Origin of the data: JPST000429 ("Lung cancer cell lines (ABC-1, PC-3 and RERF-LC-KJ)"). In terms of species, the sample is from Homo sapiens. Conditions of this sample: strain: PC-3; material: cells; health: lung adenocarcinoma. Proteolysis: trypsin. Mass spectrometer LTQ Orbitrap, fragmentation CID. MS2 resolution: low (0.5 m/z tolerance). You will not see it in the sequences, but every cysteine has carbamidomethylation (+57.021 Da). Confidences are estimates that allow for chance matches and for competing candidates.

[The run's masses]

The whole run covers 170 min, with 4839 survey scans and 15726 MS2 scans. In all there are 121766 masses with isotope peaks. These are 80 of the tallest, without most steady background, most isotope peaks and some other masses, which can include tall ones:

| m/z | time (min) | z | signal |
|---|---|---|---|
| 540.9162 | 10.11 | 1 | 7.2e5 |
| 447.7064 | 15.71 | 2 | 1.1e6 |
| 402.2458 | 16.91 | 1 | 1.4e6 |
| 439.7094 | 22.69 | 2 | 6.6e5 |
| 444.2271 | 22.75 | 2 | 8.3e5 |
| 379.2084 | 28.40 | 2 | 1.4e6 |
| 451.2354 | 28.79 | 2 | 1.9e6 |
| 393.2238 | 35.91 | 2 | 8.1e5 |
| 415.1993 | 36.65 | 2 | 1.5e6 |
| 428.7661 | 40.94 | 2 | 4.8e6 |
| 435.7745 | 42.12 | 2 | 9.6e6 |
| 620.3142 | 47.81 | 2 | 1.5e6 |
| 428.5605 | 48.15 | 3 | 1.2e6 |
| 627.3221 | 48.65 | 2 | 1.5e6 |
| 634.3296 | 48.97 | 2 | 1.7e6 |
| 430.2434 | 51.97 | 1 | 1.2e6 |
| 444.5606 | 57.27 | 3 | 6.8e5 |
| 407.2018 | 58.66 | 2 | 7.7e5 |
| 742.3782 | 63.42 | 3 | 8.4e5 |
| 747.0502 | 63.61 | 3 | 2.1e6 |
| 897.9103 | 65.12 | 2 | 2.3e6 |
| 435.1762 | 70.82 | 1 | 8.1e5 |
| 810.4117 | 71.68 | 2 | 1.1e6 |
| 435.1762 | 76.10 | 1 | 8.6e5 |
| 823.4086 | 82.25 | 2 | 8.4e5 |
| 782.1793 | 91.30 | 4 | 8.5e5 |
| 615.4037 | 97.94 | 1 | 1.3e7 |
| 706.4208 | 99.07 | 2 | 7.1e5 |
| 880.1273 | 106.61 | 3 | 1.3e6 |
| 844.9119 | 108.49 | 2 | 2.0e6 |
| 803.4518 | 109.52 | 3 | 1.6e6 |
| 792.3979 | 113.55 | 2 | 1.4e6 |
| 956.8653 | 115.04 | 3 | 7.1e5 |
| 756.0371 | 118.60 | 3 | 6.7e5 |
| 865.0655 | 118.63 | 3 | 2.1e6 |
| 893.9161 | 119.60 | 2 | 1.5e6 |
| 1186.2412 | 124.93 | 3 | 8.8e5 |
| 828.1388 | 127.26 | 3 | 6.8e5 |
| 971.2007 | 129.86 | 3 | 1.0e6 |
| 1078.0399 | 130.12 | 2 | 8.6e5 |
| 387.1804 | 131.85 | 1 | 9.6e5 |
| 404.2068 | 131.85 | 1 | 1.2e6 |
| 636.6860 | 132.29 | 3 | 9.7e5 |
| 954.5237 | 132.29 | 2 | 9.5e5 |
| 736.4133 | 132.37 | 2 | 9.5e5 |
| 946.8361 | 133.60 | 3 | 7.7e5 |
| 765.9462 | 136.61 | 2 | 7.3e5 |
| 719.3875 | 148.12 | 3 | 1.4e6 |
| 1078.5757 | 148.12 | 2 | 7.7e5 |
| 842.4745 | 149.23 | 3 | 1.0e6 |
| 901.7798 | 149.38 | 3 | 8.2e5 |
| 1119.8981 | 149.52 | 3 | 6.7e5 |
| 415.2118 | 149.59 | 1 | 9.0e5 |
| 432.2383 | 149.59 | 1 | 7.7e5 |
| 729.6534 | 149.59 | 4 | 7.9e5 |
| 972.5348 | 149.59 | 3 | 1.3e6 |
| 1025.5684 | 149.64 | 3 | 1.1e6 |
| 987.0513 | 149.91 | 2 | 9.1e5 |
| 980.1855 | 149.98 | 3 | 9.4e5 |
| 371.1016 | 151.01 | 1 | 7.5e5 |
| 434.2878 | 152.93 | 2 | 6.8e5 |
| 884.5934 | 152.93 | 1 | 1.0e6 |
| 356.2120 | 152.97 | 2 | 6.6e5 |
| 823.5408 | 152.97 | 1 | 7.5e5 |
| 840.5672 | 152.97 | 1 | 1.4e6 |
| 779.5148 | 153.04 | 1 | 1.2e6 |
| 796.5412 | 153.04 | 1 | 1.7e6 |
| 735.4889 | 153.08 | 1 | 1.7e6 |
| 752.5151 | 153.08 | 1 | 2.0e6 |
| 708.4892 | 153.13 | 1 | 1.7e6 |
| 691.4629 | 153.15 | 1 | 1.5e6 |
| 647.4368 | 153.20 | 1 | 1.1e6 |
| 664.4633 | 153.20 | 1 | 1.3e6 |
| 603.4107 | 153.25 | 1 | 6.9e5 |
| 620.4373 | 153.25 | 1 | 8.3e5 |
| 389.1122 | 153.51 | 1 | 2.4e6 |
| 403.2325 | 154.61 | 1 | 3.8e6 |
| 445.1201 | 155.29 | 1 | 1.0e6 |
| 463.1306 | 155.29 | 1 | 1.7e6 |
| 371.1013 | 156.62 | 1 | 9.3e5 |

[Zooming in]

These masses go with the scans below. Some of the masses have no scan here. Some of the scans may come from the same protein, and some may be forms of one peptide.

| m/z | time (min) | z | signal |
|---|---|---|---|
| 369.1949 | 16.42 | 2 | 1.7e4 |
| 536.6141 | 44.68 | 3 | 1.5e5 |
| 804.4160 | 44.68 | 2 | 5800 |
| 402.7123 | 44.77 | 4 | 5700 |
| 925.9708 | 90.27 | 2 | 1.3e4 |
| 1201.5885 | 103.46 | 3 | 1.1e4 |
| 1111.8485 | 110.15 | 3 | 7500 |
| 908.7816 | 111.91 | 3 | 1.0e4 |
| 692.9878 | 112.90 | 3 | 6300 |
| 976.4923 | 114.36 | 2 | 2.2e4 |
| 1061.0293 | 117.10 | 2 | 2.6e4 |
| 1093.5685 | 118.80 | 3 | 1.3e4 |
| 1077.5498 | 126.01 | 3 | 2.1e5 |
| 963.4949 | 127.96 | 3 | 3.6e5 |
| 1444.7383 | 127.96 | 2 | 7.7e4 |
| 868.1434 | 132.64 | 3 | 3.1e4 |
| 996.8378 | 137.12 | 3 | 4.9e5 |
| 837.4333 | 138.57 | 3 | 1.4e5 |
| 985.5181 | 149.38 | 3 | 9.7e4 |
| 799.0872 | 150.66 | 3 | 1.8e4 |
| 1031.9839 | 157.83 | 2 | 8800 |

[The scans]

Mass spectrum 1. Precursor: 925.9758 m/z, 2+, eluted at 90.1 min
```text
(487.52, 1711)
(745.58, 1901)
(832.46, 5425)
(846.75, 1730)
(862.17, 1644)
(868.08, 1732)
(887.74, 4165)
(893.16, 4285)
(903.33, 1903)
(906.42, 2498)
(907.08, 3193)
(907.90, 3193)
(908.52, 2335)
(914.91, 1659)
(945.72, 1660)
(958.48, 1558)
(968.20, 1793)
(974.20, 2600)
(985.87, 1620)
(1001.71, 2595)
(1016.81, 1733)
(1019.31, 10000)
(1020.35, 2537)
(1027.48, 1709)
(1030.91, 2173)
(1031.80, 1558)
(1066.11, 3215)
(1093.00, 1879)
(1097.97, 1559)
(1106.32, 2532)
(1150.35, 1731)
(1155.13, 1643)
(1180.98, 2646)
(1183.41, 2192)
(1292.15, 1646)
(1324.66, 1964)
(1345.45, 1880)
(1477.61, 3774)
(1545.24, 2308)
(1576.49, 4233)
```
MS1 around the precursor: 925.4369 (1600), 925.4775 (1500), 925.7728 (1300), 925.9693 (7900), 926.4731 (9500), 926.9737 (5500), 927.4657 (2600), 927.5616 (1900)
Fragment ions:
832.46: y7
906.42: b8
1019.31: b9 +I
1106.32: b10 +S
1477.61: b13 +EEL
1576.49: b14 +V
1020.35: b9 13C
Leading candidate: [Carbamyl]-AYLESEVAISEELVQK
Probability correct: 0.40
From: Reticulon-4 (RTN4, Q9NQC3), if the peptide is right

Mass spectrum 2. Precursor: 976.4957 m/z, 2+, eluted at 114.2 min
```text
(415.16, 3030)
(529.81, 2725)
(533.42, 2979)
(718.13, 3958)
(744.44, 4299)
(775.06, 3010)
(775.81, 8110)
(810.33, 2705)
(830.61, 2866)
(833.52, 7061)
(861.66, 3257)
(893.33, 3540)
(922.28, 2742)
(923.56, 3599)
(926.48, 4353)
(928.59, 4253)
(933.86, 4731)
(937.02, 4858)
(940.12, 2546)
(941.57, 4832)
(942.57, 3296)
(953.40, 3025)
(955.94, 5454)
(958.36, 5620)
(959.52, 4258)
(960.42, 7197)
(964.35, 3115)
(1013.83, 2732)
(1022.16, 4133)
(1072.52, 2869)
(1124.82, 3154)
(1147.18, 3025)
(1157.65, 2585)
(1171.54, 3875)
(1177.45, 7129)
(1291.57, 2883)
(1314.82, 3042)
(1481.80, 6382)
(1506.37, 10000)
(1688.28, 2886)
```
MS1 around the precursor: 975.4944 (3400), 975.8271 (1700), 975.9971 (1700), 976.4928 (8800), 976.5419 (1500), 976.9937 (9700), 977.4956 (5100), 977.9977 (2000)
Fragment ions: -
Leading candidate: not identified

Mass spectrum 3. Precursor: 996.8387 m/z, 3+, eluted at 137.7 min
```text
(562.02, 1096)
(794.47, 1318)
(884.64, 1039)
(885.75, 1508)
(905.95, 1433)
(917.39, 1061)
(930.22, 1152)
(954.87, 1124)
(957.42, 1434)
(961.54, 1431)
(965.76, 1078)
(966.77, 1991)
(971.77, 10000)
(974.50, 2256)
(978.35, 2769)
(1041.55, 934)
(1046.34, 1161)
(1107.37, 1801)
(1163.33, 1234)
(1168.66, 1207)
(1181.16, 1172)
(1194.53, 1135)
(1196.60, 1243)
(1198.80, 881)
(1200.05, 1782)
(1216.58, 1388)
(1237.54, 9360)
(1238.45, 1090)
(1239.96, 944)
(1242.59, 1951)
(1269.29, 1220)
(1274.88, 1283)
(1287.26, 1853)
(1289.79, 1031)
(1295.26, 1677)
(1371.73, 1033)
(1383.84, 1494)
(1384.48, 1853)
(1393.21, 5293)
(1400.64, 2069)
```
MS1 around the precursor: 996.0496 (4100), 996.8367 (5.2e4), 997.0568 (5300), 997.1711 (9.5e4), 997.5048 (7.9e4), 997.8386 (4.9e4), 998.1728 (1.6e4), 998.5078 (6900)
Fragment ions:
794.47: y7
1107.37: y20++
1237.54: y22++ +NF
1287.26: y23++ +V
1196.60: b9
1041.55: b18++
1393.21: b24++
1384.48: b24-H2O++
Leading candidate: [Carbamyl]-DQEVNFQEYVTFLGALALIYNEALKG
Probability correct: 0.35
From: Protein S100-A6 (S100A6, P06703), if the peptide is right

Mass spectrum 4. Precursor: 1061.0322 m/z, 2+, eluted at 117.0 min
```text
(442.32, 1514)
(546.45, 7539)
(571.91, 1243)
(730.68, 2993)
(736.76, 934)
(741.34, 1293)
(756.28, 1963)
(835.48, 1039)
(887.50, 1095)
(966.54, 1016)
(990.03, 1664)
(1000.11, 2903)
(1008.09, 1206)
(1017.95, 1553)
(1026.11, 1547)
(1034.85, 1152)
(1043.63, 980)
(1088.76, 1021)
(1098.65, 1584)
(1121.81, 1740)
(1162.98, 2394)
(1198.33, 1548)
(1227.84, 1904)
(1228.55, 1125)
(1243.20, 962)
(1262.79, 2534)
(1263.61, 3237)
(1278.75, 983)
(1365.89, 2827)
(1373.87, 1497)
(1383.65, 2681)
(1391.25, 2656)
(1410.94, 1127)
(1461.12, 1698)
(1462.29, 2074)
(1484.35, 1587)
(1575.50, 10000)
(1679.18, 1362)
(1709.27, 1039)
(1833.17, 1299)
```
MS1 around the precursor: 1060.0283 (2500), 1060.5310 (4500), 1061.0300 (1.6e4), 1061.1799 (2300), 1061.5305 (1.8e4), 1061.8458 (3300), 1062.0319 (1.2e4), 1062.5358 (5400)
Fragment ions:
546.45: y4
756.28: b8
887.50: b9 +M
1228.55: b12 +LDI
1575.50: b15 +YAI
966.54: y17-H2O++
Leading candidate: [Carbamyl]-GAGGEDLIMLDIYAIEELR
Probability correct: 0.40
From: Alanine--tRNA ligase, cytoplasmic (AARS1, P49588), if the peptide is right

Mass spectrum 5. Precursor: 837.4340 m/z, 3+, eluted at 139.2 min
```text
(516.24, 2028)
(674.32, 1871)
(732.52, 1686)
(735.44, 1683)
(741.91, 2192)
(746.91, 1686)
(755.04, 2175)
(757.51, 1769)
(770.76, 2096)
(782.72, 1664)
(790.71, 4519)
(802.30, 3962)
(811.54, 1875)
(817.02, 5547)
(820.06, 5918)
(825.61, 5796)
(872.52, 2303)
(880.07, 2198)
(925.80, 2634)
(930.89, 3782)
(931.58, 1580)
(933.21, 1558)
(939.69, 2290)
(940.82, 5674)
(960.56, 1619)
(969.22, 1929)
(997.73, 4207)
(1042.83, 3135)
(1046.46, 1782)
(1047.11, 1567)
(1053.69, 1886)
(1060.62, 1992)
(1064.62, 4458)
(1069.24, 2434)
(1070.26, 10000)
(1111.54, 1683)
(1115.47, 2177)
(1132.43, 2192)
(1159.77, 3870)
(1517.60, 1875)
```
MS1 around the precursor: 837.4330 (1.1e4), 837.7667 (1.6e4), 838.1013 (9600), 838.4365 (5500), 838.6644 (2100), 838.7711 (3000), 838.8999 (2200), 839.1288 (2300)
Fragment ions:
790.71: y15++
1070.26: y20++
931.58: b9
1046.46: b10 +D
1159.77: b11 +I
1047.11: b20++
930.89: b18-H2O++
Leading candidate: [Carbamyl]-LGSAADFLLDISETDLSSLTASIK
Probability correct: 0.35
From: Filamin-B (FLNB, O75369), if the peptide is right

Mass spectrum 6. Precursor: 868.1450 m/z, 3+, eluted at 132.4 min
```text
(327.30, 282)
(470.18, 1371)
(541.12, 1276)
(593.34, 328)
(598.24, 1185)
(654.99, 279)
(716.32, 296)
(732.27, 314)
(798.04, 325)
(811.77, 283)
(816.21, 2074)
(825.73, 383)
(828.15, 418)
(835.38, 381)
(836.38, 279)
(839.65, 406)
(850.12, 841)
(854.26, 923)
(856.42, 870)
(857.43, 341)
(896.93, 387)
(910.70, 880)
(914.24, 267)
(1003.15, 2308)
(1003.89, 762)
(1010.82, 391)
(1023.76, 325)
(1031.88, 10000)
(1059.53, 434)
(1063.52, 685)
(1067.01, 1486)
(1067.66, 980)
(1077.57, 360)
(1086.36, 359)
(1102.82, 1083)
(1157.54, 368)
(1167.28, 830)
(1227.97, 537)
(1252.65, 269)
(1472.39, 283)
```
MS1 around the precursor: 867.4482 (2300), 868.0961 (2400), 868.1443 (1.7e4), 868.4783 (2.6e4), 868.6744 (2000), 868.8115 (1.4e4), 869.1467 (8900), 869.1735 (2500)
Fragment ions:
327.30: y5++
654.99: y12++
854.26: y16++
910.70: y17++ +I
1003.15: y19++ +GQ
1067.01: y21++ +AG
1102.82: y22++ +A
1167.28: y23++ +E
816.21: y24+++ +L
470.18: b4
541.12: b5 +A
598.24: b6 +G
1077.57: y10-NH3
1031.88: y20++ or b21++
Leading candidate: [Carbamyl]-ILEAAGGQIIIDGVDIASIGLHDLR
Probability correct: 0.35
From: ATP-binding cassette sub-family C member 2 (ABCC2, Q92887), if the peptide is right

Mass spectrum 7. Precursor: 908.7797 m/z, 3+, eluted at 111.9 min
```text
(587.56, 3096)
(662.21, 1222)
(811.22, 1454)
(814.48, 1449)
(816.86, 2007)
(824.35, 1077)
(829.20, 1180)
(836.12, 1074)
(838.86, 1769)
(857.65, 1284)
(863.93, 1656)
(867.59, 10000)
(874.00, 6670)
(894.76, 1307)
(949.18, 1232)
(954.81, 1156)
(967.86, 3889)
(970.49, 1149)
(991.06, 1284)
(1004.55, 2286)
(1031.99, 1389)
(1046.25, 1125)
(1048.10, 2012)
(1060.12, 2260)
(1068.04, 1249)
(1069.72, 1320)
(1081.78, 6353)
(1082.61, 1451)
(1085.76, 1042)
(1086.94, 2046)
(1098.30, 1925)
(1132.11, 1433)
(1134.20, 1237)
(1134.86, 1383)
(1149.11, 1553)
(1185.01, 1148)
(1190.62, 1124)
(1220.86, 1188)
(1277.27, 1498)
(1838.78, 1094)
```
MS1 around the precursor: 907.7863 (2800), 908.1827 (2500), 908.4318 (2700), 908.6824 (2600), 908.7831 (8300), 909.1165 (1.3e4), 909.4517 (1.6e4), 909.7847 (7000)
Fragment ions:
829.20: y8
838.86: y17++
867.59: y18++ +G
967.86: y20++ +SI
1031.99: y21++ +E
1081.78: y22++ +V
662.21: b6
991.06: b9 +ESI
1048.10: b10 +G
1004.55: b20++
1069.72: b21++ +E
1098.30: b22++ +G
1060.12: b21-H2O++
811.22: y8-H2O or b16++
Leading candidate: [Carbamyl]-SADFVVESIGSEVGSLGFAIEGPSQAK
Probability correct: 0.35
From: Filamin-B (FLNB, O75369), if the peptide is right

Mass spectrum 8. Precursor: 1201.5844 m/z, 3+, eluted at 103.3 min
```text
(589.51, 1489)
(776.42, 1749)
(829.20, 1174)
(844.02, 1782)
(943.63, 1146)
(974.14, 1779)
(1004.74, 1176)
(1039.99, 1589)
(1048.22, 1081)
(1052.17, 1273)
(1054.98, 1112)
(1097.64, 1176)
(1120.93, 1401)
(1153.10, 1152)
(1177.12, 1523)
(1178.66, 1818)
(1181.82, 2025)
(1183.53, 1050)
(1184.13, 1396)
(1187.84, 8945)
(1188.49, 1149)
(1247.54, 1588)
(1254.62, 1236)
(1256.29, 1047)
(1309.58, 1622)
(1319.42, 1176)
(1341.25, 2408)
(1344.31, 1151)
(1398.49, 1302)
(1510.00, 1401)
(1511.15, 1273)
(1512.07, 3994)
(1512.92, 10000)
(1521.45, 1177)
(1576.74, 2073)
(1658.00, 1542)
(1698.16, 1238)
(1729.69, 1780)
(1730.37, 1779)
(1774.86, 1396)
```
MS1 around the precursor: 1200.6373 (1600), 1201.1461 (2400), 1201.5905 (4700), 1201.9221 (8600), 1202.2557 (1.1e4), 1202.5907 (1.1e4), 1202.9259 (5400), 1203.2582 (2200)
Fragment ions:
1247.54: y11
1510.00: y13 +YV
1512.07: y26++
1576.74: y27++ +K
1658.00: y28++ +Y
974.14: b17++
1178.66: b20++ +FYV
1153.10: b30+++
776.42: y7 or b7
829.20: y14++ or b21+++
1511.15: y13 13C
Leading candidate: [Carbamyl]-SASYKPVFVTEITDDLHFYVQDVETGTQLEK
Probability correct: 0.35
From: Staphylococcal nuclease domain-containing protein 1 (SND1, Q7KZF4), if the peptide is right

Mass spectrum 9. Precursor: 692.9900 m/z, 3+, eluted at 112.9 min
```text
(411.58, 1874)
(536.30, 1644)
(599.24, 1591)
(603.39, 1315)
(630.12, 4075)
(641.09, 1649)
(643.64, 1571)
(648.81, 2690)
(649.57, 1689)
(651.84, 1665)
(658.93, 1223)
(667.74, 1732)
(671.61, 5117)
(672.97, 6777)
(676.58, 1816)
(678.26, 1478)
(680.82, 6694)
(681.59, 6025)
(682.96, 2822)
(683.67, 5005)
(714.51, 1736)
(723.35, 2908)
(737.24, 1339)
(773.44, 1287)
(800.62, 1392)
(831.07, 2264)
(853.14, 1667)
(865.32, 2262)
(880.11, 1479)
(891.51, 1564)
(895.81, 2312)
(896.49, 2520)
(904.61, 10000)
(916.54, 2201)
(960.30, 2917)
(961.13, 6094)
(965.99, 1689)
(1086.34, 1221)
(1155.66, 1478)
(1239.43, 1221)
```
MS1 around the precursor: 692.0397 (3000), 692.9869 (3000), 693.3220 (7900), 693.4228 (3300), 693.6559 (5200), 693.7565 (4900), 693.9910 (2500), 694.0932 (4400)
Fragment ions: -
Leading candidate: not identified

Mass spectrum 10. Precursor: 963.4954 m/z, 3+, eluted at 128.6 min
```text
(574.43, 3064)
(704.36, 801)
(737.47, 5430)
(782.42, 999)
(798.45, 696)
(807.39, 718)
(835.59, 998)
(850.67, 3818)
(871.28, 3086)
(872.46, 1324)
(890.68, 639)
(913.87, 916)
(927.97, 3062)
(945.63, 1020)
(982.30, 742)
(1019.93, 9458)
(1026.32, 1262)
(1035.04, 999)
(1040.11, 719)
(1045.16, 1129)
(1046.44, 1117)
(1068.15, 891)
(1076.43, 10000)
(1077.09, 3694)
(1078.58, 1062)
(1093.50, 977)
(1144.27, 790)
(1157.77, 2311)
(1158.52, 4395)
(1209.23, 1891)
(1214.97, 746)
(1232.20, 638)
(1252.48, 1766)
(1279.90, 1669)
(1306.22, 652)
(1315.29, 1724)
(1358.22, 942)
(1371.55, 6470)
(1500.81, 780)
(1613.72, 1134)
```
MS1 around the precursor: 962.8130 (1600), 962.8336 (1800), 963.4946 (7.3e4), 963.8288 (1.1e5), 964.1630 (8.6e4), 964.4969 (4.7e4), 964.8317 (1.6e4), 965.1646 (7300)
Fragment ions:
574.43: y5
737.47: y6 +Y
850.67: y7 +I
1078.58: y19++
1209.23: y21++ +NF
1252.48: b10
1500.81: b12 +TF
1613.72: b13 +L
807.39: b13++
871.28: b15++ +GA
927.97: b16++ +L
1019.93: b18++ +AL
1076.43: b19++ +I
1158.52: b20++ +Y
1279.90: b22++ +NE
1315.29: b23++ +A
1371.55: b24++ +L
945.63: y8-H2O
798.45: b13-H2O++
1306.22: b23-H2O++
Leading candidate: DQEVNFQEYVTFLGALALIYNEALK
Probability correct: 0.90
From: Protein S100-A6 (S100A6, P06703)

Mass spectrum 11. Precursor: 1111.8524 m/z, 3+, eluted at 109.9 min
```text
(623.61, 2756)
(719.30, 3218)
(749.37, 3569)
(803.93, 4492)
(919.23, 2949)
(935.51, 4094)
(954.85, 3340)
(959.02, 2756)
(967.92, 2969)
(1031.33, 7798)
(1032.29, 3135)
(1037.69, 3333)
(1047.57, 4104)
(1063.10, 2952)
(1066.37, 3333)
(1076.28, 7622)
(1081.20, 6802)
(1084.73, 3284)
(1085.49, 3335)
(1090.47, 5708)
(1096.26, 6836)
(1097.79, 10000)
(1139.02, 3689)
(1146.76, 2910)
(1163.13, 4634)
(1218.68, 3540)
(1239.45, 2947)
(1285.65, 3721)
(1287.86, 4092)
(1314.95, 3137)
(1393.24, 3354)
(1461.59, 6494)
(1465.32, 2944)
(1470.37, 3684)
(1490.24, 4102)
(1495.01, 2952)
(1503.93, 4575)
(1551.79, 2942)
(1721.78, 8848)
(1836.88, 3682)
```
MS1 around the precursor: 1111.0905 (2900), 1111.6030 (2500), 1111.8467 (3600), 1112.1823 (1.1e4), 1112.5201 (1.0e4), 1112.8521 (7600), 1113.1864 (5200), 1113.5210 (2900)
Fragment ions: -
Leading candidate: no peptide assigned

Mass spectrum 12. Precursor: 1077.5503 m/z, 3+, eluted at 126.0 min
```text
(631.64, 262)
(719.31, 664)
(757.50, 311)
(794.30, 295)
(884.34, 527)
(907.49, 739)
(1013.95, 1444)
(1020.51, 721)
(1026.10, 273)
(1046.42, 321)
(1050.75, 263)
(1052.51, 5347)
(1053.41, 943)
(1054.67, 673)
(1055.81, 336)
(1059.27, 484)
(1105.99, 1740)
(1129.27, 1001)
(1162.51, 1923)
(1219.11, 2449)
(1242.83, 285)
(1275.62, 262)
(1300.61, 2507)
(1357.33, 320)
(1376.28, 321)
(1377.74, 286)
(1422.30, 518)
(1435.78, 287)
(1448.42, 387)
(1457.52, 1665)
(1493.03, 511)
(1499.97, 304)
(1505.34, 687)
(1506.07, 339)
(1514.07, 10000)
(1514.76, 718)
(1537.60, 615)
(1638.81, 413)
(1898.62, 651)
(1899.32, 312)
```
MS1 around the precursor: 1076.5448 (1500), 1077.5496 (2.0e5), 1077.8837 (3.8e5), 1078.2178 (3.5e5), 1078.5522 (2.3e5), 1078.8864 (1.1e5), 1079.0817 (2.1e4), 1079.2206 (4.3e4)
Fragment ions:
794.30: y7
907.49: y8 +I
1020.51: y9 +L
757.50: b6
1537.60: b12
1638.81: b13 +T
1013.95: b17++
1105.99: b19++ +LA
1162.51: b20++ +L
1219.11: b21++ +I
1300.61: b22++ +Y
1422.30: b24++ +NE
1457.52: b25++ +A
1514.07: b26++ +L
1052.51: b27+++ +K
1129.27: b9-NH3
884.34: b14-H2O++
1505.34: b26-H2O++
Leading candidate: [Carbamyl]-NKDQEVNFQEYVTFLGALALIYNEALKG
Probability correct: 0.70
From: Protein S100-A6 (S100A6, P06703), if the peptide is right

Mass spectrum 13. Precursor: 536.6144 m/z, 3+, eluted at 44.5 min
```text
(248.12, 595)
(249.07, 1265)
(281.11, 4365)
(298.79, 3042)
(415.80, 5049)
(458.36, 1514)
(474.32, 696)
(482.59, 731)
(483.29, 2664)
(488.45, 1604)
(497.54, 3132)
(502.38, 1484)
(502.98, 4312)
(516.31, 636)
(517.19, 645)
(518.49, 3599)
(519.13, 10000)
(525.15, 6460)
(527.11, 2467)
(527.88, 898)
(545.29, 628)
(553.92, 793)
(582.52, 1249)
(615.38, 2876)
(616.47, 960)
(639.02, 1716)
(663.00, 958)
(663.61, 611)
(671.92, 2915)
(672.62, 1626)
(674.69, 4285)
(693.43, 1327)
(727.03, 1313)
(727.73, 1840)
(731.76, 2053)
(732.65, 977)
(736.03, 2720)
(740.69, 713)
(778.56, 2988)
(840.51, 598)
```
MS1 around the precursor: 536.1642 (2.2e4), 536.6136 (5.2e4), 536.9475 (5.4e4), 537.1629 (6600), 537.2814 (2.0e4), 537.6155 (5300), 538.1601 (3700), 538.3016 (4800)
Fragment ions:
502.38: y5
615.38: y6 +L
778.56: y7 +Y
458.36: y8++ +H
671.92: y12++
736.03: y13++ +Q
693.43: b6
415.80: b7++ +H
497.54: b8++ +Y
553.92: b9++ +L
582.52: b10++ +G
639.02: b11++ +L
674.69: b12++ +A
731.76: b13++ +N
663.00: y12-H2O++
727.03: y13-H2O++
248.12: b2-H2O
616.47: y6 13C
Leading candidate: HQAQIDHYLGLANK
Probability correct: 0.99
From: Reticulon-4 (RTN4, Q9NQC3)

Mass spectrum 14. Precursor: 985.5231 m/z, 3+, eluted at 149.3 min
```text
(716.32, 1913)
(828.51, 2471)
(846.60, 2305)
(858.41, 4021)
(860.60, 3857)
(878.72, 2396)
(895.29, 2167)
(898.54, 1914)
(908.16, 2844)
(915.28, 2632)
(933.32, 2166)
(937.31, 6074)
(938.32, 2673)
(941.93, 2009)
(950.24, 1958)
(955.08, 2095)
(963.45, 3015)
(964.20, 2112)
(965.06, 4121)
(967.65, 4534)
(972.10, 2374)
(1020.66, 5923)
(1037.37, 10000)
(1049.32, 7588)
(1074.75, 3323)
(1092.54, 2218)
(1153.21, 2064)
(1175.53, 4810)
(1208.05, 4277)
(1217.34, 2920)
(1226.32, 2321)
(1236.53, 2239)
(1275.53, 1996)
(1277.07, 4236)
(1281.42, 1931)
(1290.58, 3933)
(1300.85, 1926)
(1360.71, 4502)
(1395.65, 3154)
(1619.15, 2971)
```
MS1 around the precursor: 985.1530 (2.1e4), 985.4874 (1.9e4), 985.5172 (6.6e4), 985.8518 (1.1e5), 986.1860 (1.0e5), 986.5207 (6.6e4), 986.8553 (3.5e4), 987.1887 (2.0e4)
Fragment ions:
1049.32: y9
963.45: y17++
1020.66: y19++ +GG
1236.53: y23++
858.41: b7
915.28: b8 +G
972.10: b9 +G
846.60: b16++
1074.75: b20++
1217.34: b23++ +DGI
1290.58: b24++ +F
1208.05: b23-H2O++
1281.42: b24-H2O++
1395.65: b26-H2O++
Leading candidate: [Carbamyl]-NVLIFDLGGGTFDVSILTIEDGIFEVK
Probability correct: 0.35
From: Heat shock cognate 71 kDa protein (HSPA8, P11142) (or a close relative), if the peptide is right

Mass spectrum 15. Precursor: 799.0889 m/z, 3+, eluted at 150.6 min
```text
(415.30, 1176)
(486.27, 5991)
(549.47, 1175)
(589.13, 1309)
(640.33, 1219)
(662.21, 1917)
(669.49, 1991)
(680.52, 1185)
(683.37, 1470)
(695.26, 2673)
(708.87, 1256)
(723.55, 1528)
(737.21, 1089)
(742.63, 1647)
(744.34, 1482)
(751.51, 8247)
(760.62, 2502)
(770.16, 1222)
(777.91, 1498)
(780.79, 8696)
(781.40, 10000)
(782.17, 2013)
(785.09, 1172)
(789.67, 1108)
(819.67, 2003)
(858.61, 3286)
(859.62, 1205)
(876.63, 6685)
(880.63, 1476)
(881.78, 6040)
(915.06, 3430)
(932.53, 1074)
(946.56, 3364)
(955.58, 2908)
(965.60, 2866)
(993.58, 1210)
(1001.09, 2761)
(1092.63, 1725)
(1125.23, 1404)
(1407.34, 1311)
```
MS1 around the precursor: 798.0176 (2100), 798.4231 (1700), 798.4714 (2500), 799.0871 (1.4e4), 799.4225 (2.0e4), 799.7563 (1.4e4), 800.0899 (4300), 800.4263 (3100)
Fragment ions:
486.27: y4
819.67: y7 +DAF
876.63: y8 +G
858.61: y16++
915.06: y17++ +L
1001.09: y19++ +AT
680.52: b6
993.58: b9 +VDV
1092.63: b10 +V
760.62: b14++
881.78: b17++ +GDA
955.58: b18++ +F
1125.23: b21++ +PEL
742.63: y14-H2O++
549.47: b5-H2O
695.26: b13-H2O++
946.56: b18-H2O++
751.51: y14++ or b14-H2O++
965.60: y18++ or a9
Leading candidate: [Carbamyl]-GFFATLVDVVVQSLGDAFPELK
Probability correct: 0.25
From: Alanine--tRNA ligase, cytoplasmic (AARS1, P49588), if the peptide is right

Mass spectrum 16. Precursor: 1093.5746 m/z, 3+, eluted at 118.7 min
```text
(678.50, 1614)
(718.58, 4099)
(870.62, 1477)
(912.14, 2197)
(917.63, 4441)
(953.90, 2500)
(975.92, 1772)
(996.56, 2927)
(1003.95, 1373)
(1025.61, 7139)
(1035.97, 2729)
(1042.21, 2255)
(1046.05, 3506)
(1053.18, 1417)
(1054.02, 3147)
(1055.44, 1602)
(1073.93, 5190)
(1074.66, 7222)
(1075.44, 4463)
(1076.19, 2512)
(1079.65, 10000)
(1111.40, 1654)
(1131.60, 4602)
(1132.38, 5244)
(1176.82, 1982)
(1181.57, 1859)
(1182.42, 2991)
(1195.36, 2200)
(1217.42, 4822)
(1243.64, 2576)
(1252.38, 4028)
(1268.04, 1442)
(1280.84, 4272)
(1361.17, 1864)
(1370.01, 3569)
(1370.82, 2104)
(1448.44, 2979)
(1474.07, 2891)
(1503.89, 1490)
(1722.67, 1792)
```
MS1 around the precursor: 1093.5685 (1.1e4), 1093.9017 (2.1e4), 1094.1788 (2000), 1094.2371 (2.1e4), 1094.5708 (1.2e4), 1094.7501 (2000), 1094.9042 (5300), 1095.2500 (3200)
Fragment ions:
718.58: y7
917.63: y9 +AQ
1131.60: y11 +DV
1370.01: y26++
678.50: b6
1280.84: b12
975.92: b18++
1074.66: b20++ +VV
1132.38: b21++ +D
1217.42: b23++ +VA
1474.07: b28++
1035.97: y20++ or b30+++
1181.57: b22++ or a11
1361.17: y26-H2O++ or y26-NH3++
Leading candidate: [Carbamyl]-IDLGVHVDGFIANVAHTFVVDVAQGTQVTGR
Probability correct: 0.30
From: Proliferation-associated protein 2G4 (PA2G4, Q9UQ80), if the peptide is right

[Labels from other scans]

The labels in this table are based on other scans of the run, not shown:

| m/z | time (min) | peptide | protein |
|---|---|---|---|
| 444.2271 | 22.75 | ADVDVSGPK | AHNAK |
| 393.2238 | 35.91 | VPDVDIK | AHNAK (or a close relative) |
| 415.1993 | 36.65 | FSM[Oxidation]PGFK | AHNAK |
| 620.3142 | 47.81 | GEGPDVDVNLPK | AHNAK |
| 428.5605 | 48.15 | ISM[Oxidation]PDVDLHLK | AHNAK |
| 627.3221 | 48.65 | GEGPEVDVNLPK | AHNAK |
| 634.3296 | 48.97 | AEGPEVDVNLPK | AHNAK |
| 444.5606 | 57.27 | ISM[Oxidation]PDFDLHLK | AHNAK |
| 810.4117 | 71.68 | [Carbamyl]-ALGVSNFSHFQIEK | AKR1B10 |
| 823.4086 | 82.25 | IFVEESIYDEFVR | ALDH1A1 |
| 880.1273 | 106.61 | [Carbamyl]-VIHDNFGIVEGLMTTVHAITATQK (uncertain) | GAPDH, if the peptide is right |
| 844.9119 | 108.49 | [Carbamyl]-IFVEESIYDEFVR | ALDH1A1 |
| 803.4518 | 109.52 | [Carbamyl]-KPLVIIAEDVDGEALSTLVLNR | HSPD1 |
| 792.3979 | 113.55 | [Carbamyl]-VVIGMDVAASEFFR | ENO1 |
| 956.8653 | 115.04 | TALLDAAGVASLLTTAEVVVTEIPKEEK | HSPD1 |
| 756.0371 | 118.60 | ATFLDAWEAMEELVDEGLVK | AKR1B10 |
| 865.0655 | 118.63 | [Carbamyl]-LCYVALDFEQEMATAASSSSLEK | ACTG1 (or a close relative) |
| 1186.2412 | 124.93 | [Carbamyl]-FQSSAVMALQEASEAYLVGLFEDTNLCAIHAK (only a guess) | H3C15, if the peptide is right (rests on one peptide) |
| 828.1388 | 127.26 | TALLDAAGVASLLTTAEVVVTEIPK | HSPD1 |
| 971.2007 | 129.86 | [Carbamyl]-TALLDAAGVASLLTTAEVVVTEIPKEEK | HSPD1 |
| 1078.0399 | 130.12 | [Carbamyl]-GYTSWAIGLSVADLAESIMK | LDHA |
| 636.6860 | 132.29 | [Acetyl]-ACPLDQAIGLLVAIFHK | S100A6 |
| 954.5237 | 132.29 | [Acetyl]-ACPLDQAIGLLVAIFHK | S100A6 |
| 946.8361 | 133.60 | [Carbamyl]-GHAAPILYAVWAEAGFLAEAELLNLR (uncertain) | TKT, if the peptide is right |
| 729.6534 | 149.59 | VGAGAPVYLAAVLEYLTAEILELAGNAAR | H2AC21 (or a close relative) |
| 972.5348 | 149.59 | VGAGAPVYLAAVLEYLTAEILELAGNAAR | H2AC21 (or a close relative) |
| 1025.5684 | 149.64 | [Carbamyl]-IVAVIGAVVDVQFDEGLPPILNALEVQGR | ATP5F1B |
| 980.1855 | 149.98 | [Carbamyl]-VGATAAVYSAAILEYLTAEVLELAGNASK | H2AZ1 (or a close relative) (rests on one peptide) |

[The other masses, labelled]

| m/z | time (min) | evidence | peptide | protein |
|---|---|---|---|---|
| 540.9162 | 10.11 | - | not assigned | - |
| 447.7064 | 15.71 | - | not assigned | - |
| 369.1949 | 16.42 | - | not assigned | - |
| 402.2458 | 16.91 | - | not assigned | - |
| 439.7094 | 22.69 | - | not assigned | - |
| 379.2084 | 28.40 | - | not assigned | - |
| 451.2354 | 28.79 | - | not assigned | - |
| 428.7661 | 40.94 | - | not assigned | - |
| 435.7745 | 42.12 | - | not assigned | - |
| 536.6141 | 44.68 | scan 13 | HQAQIDHYLGLANK | RTN4 |
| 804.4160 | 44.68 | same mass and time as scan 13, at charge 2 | HQAQIDHYLGLANK | RTN4 |
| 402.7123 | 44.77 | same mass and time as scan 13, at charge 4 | HQAQIDHYLGLANK | RTN4 |
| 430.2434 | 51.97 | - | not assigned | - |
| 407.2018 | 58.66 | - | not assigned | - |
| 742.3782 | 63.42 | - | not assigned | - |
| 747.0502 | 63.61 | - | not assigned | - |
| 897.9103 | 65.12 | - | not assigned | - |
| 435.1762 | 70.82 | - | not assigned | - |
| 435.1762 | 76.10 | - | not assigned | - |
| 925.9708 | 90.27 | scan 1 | [Carbamyl]-AYLESEVAISEELVQK (only a guess) | RTN4, if the peptide is right |
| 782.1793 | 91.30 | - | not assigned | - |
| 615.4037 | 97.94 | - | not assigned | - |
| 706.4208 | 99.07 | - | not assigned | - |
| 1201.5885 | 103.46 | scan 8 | [Carbamyl]-SASYKPVFVTEITDDLHFYVQDVETGTQLEK (only a guess) | SND1, if the peptide is right |
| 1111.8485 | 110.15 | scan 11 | not assigned | - |
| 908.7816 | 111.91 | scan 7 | [Carbamyl]-SADFVVESIGSEVGSLGFAIEGPSQAK (only a guess) | FLNB, if the peptide is right |
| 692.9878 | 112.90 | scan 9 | not assigned | - |
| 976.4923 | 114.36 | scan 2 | not assigned | - |
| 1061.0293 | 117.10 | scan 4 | [Carbamyl]-GAGGEDLIMLDIYAIEELR (only a guess) | AARS1, if the peptide is right |
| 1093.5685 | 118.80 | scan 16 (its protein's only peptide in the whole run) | [Carbamyl]-IDLGVHVDGFIANVAHTFVVDVAQGTQVTGR (only a guess) | PA2G4, if the peptide is right (rests on one peptide) |
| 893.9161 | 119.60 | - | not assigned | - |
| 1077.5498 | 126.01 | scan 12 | [Carbamyl]-NKDQEVNFQEYVTFLGALALIYNEALKG (uncertain) | S100A6, if the peptide is right |
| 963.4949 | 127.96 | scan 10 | DQEVNFQEYVTFLGALALIYNEALK | S100A6 |
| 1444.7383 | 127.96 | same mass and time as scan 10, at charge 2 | DQEVNFQEYVTFLGALALIYNEALK | S100A6 |
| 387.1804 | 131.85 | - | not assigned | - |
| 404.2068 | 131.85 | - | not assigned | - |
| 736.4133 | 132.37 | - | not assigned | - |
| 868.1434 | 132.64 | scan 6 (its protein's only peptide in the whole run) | [Carbamyl]-ILEAAGGQIIIDGVDIASIGLHDLR (only a guess) | ABCC2, if the peptide is right (rests on one peptide) |
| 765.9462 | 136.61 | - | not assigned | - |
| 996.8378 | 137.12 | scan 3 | [Carbamyl]-DQEVNFQEYVTFLGALALIYNEALKG (only a guess) | S100A6, if the peptide is right |
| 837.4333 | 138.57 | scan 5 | [Carbamyl]-LGSAADFLLDISETDLSSLTASIK (only a guess) | FLNB, if the peptide is right |
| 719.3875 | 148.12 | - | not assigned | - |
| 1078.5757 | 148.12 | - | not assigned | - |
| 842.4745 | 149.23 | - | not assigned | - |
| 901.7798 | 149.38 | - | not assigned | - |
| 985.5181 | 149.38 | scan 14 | [Carbamyl]-NVLIFDLGGGTFDVSILTIEDGIFEVK (only a guess) | HSPA8 (or a close relative), if the peptide is right |
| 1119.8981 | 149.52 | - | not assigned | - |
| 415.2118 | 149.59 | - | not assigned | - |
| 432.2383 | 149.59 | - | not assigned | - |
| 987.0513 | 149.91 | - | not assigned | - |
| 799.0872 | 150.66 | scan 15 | [Carbamyl]-GFFATLVDVVVQSLGDAFPELK (only a guess) | AARS1, if the peptide is right |
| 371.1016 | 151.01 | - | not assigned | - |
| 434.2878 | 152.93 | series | probably a PEG-type polymer or detergent, one of a series with steps of C2H4O | - |
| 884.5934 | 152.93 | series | probably a PEG-type polymer or detergent, one of a series with steps of C2H4O | - |
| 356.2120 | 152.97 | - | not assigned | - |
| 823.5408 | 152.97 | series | probably a PEG-type polymer or detergent, one of a series with steps of C2H4O | - |
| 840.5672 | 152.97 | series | probably a PEG-type polymer or detergent, one of a series with steps of C2H4O | - |
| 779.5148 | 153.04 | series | probably a PEG-type polymer or detergent, one of a series with steps of C2H4O | - |
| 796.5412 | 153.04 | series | probably a PEG-type polymer or detergent, one of a series with steps of C2H4O | - |
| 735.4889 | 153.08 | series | probably a PEG-type polymer or detergent, one of a series with steps of C2H4O | - |
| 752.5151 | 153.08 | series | probably a PEG-type polymer or detergent, one of a series with steps of C2H4O | - |
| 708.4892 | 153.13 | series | probably a PEG-type polymer or detergent, one of a series with steps of C2H4O | - |
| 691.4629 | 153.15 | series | probably a PEG-type polymer or detergent, one of a series with steps of C2H4O | - |
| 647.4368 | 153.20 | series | probably a PEG-type polymer or detergent, one of a series with steps of C2H4O | - |
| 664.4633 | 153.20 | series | probably a PEG-type polymer or detergent, one of a series with steps of C2H4O | - |
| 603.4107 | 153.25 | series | probably a PEG-type polymer or detergent, one of a series with steps of C2H4O | - |
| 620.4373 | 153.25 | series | probably a PEG-type polymer or detergent, one of a series with steps of C2H4O | - |
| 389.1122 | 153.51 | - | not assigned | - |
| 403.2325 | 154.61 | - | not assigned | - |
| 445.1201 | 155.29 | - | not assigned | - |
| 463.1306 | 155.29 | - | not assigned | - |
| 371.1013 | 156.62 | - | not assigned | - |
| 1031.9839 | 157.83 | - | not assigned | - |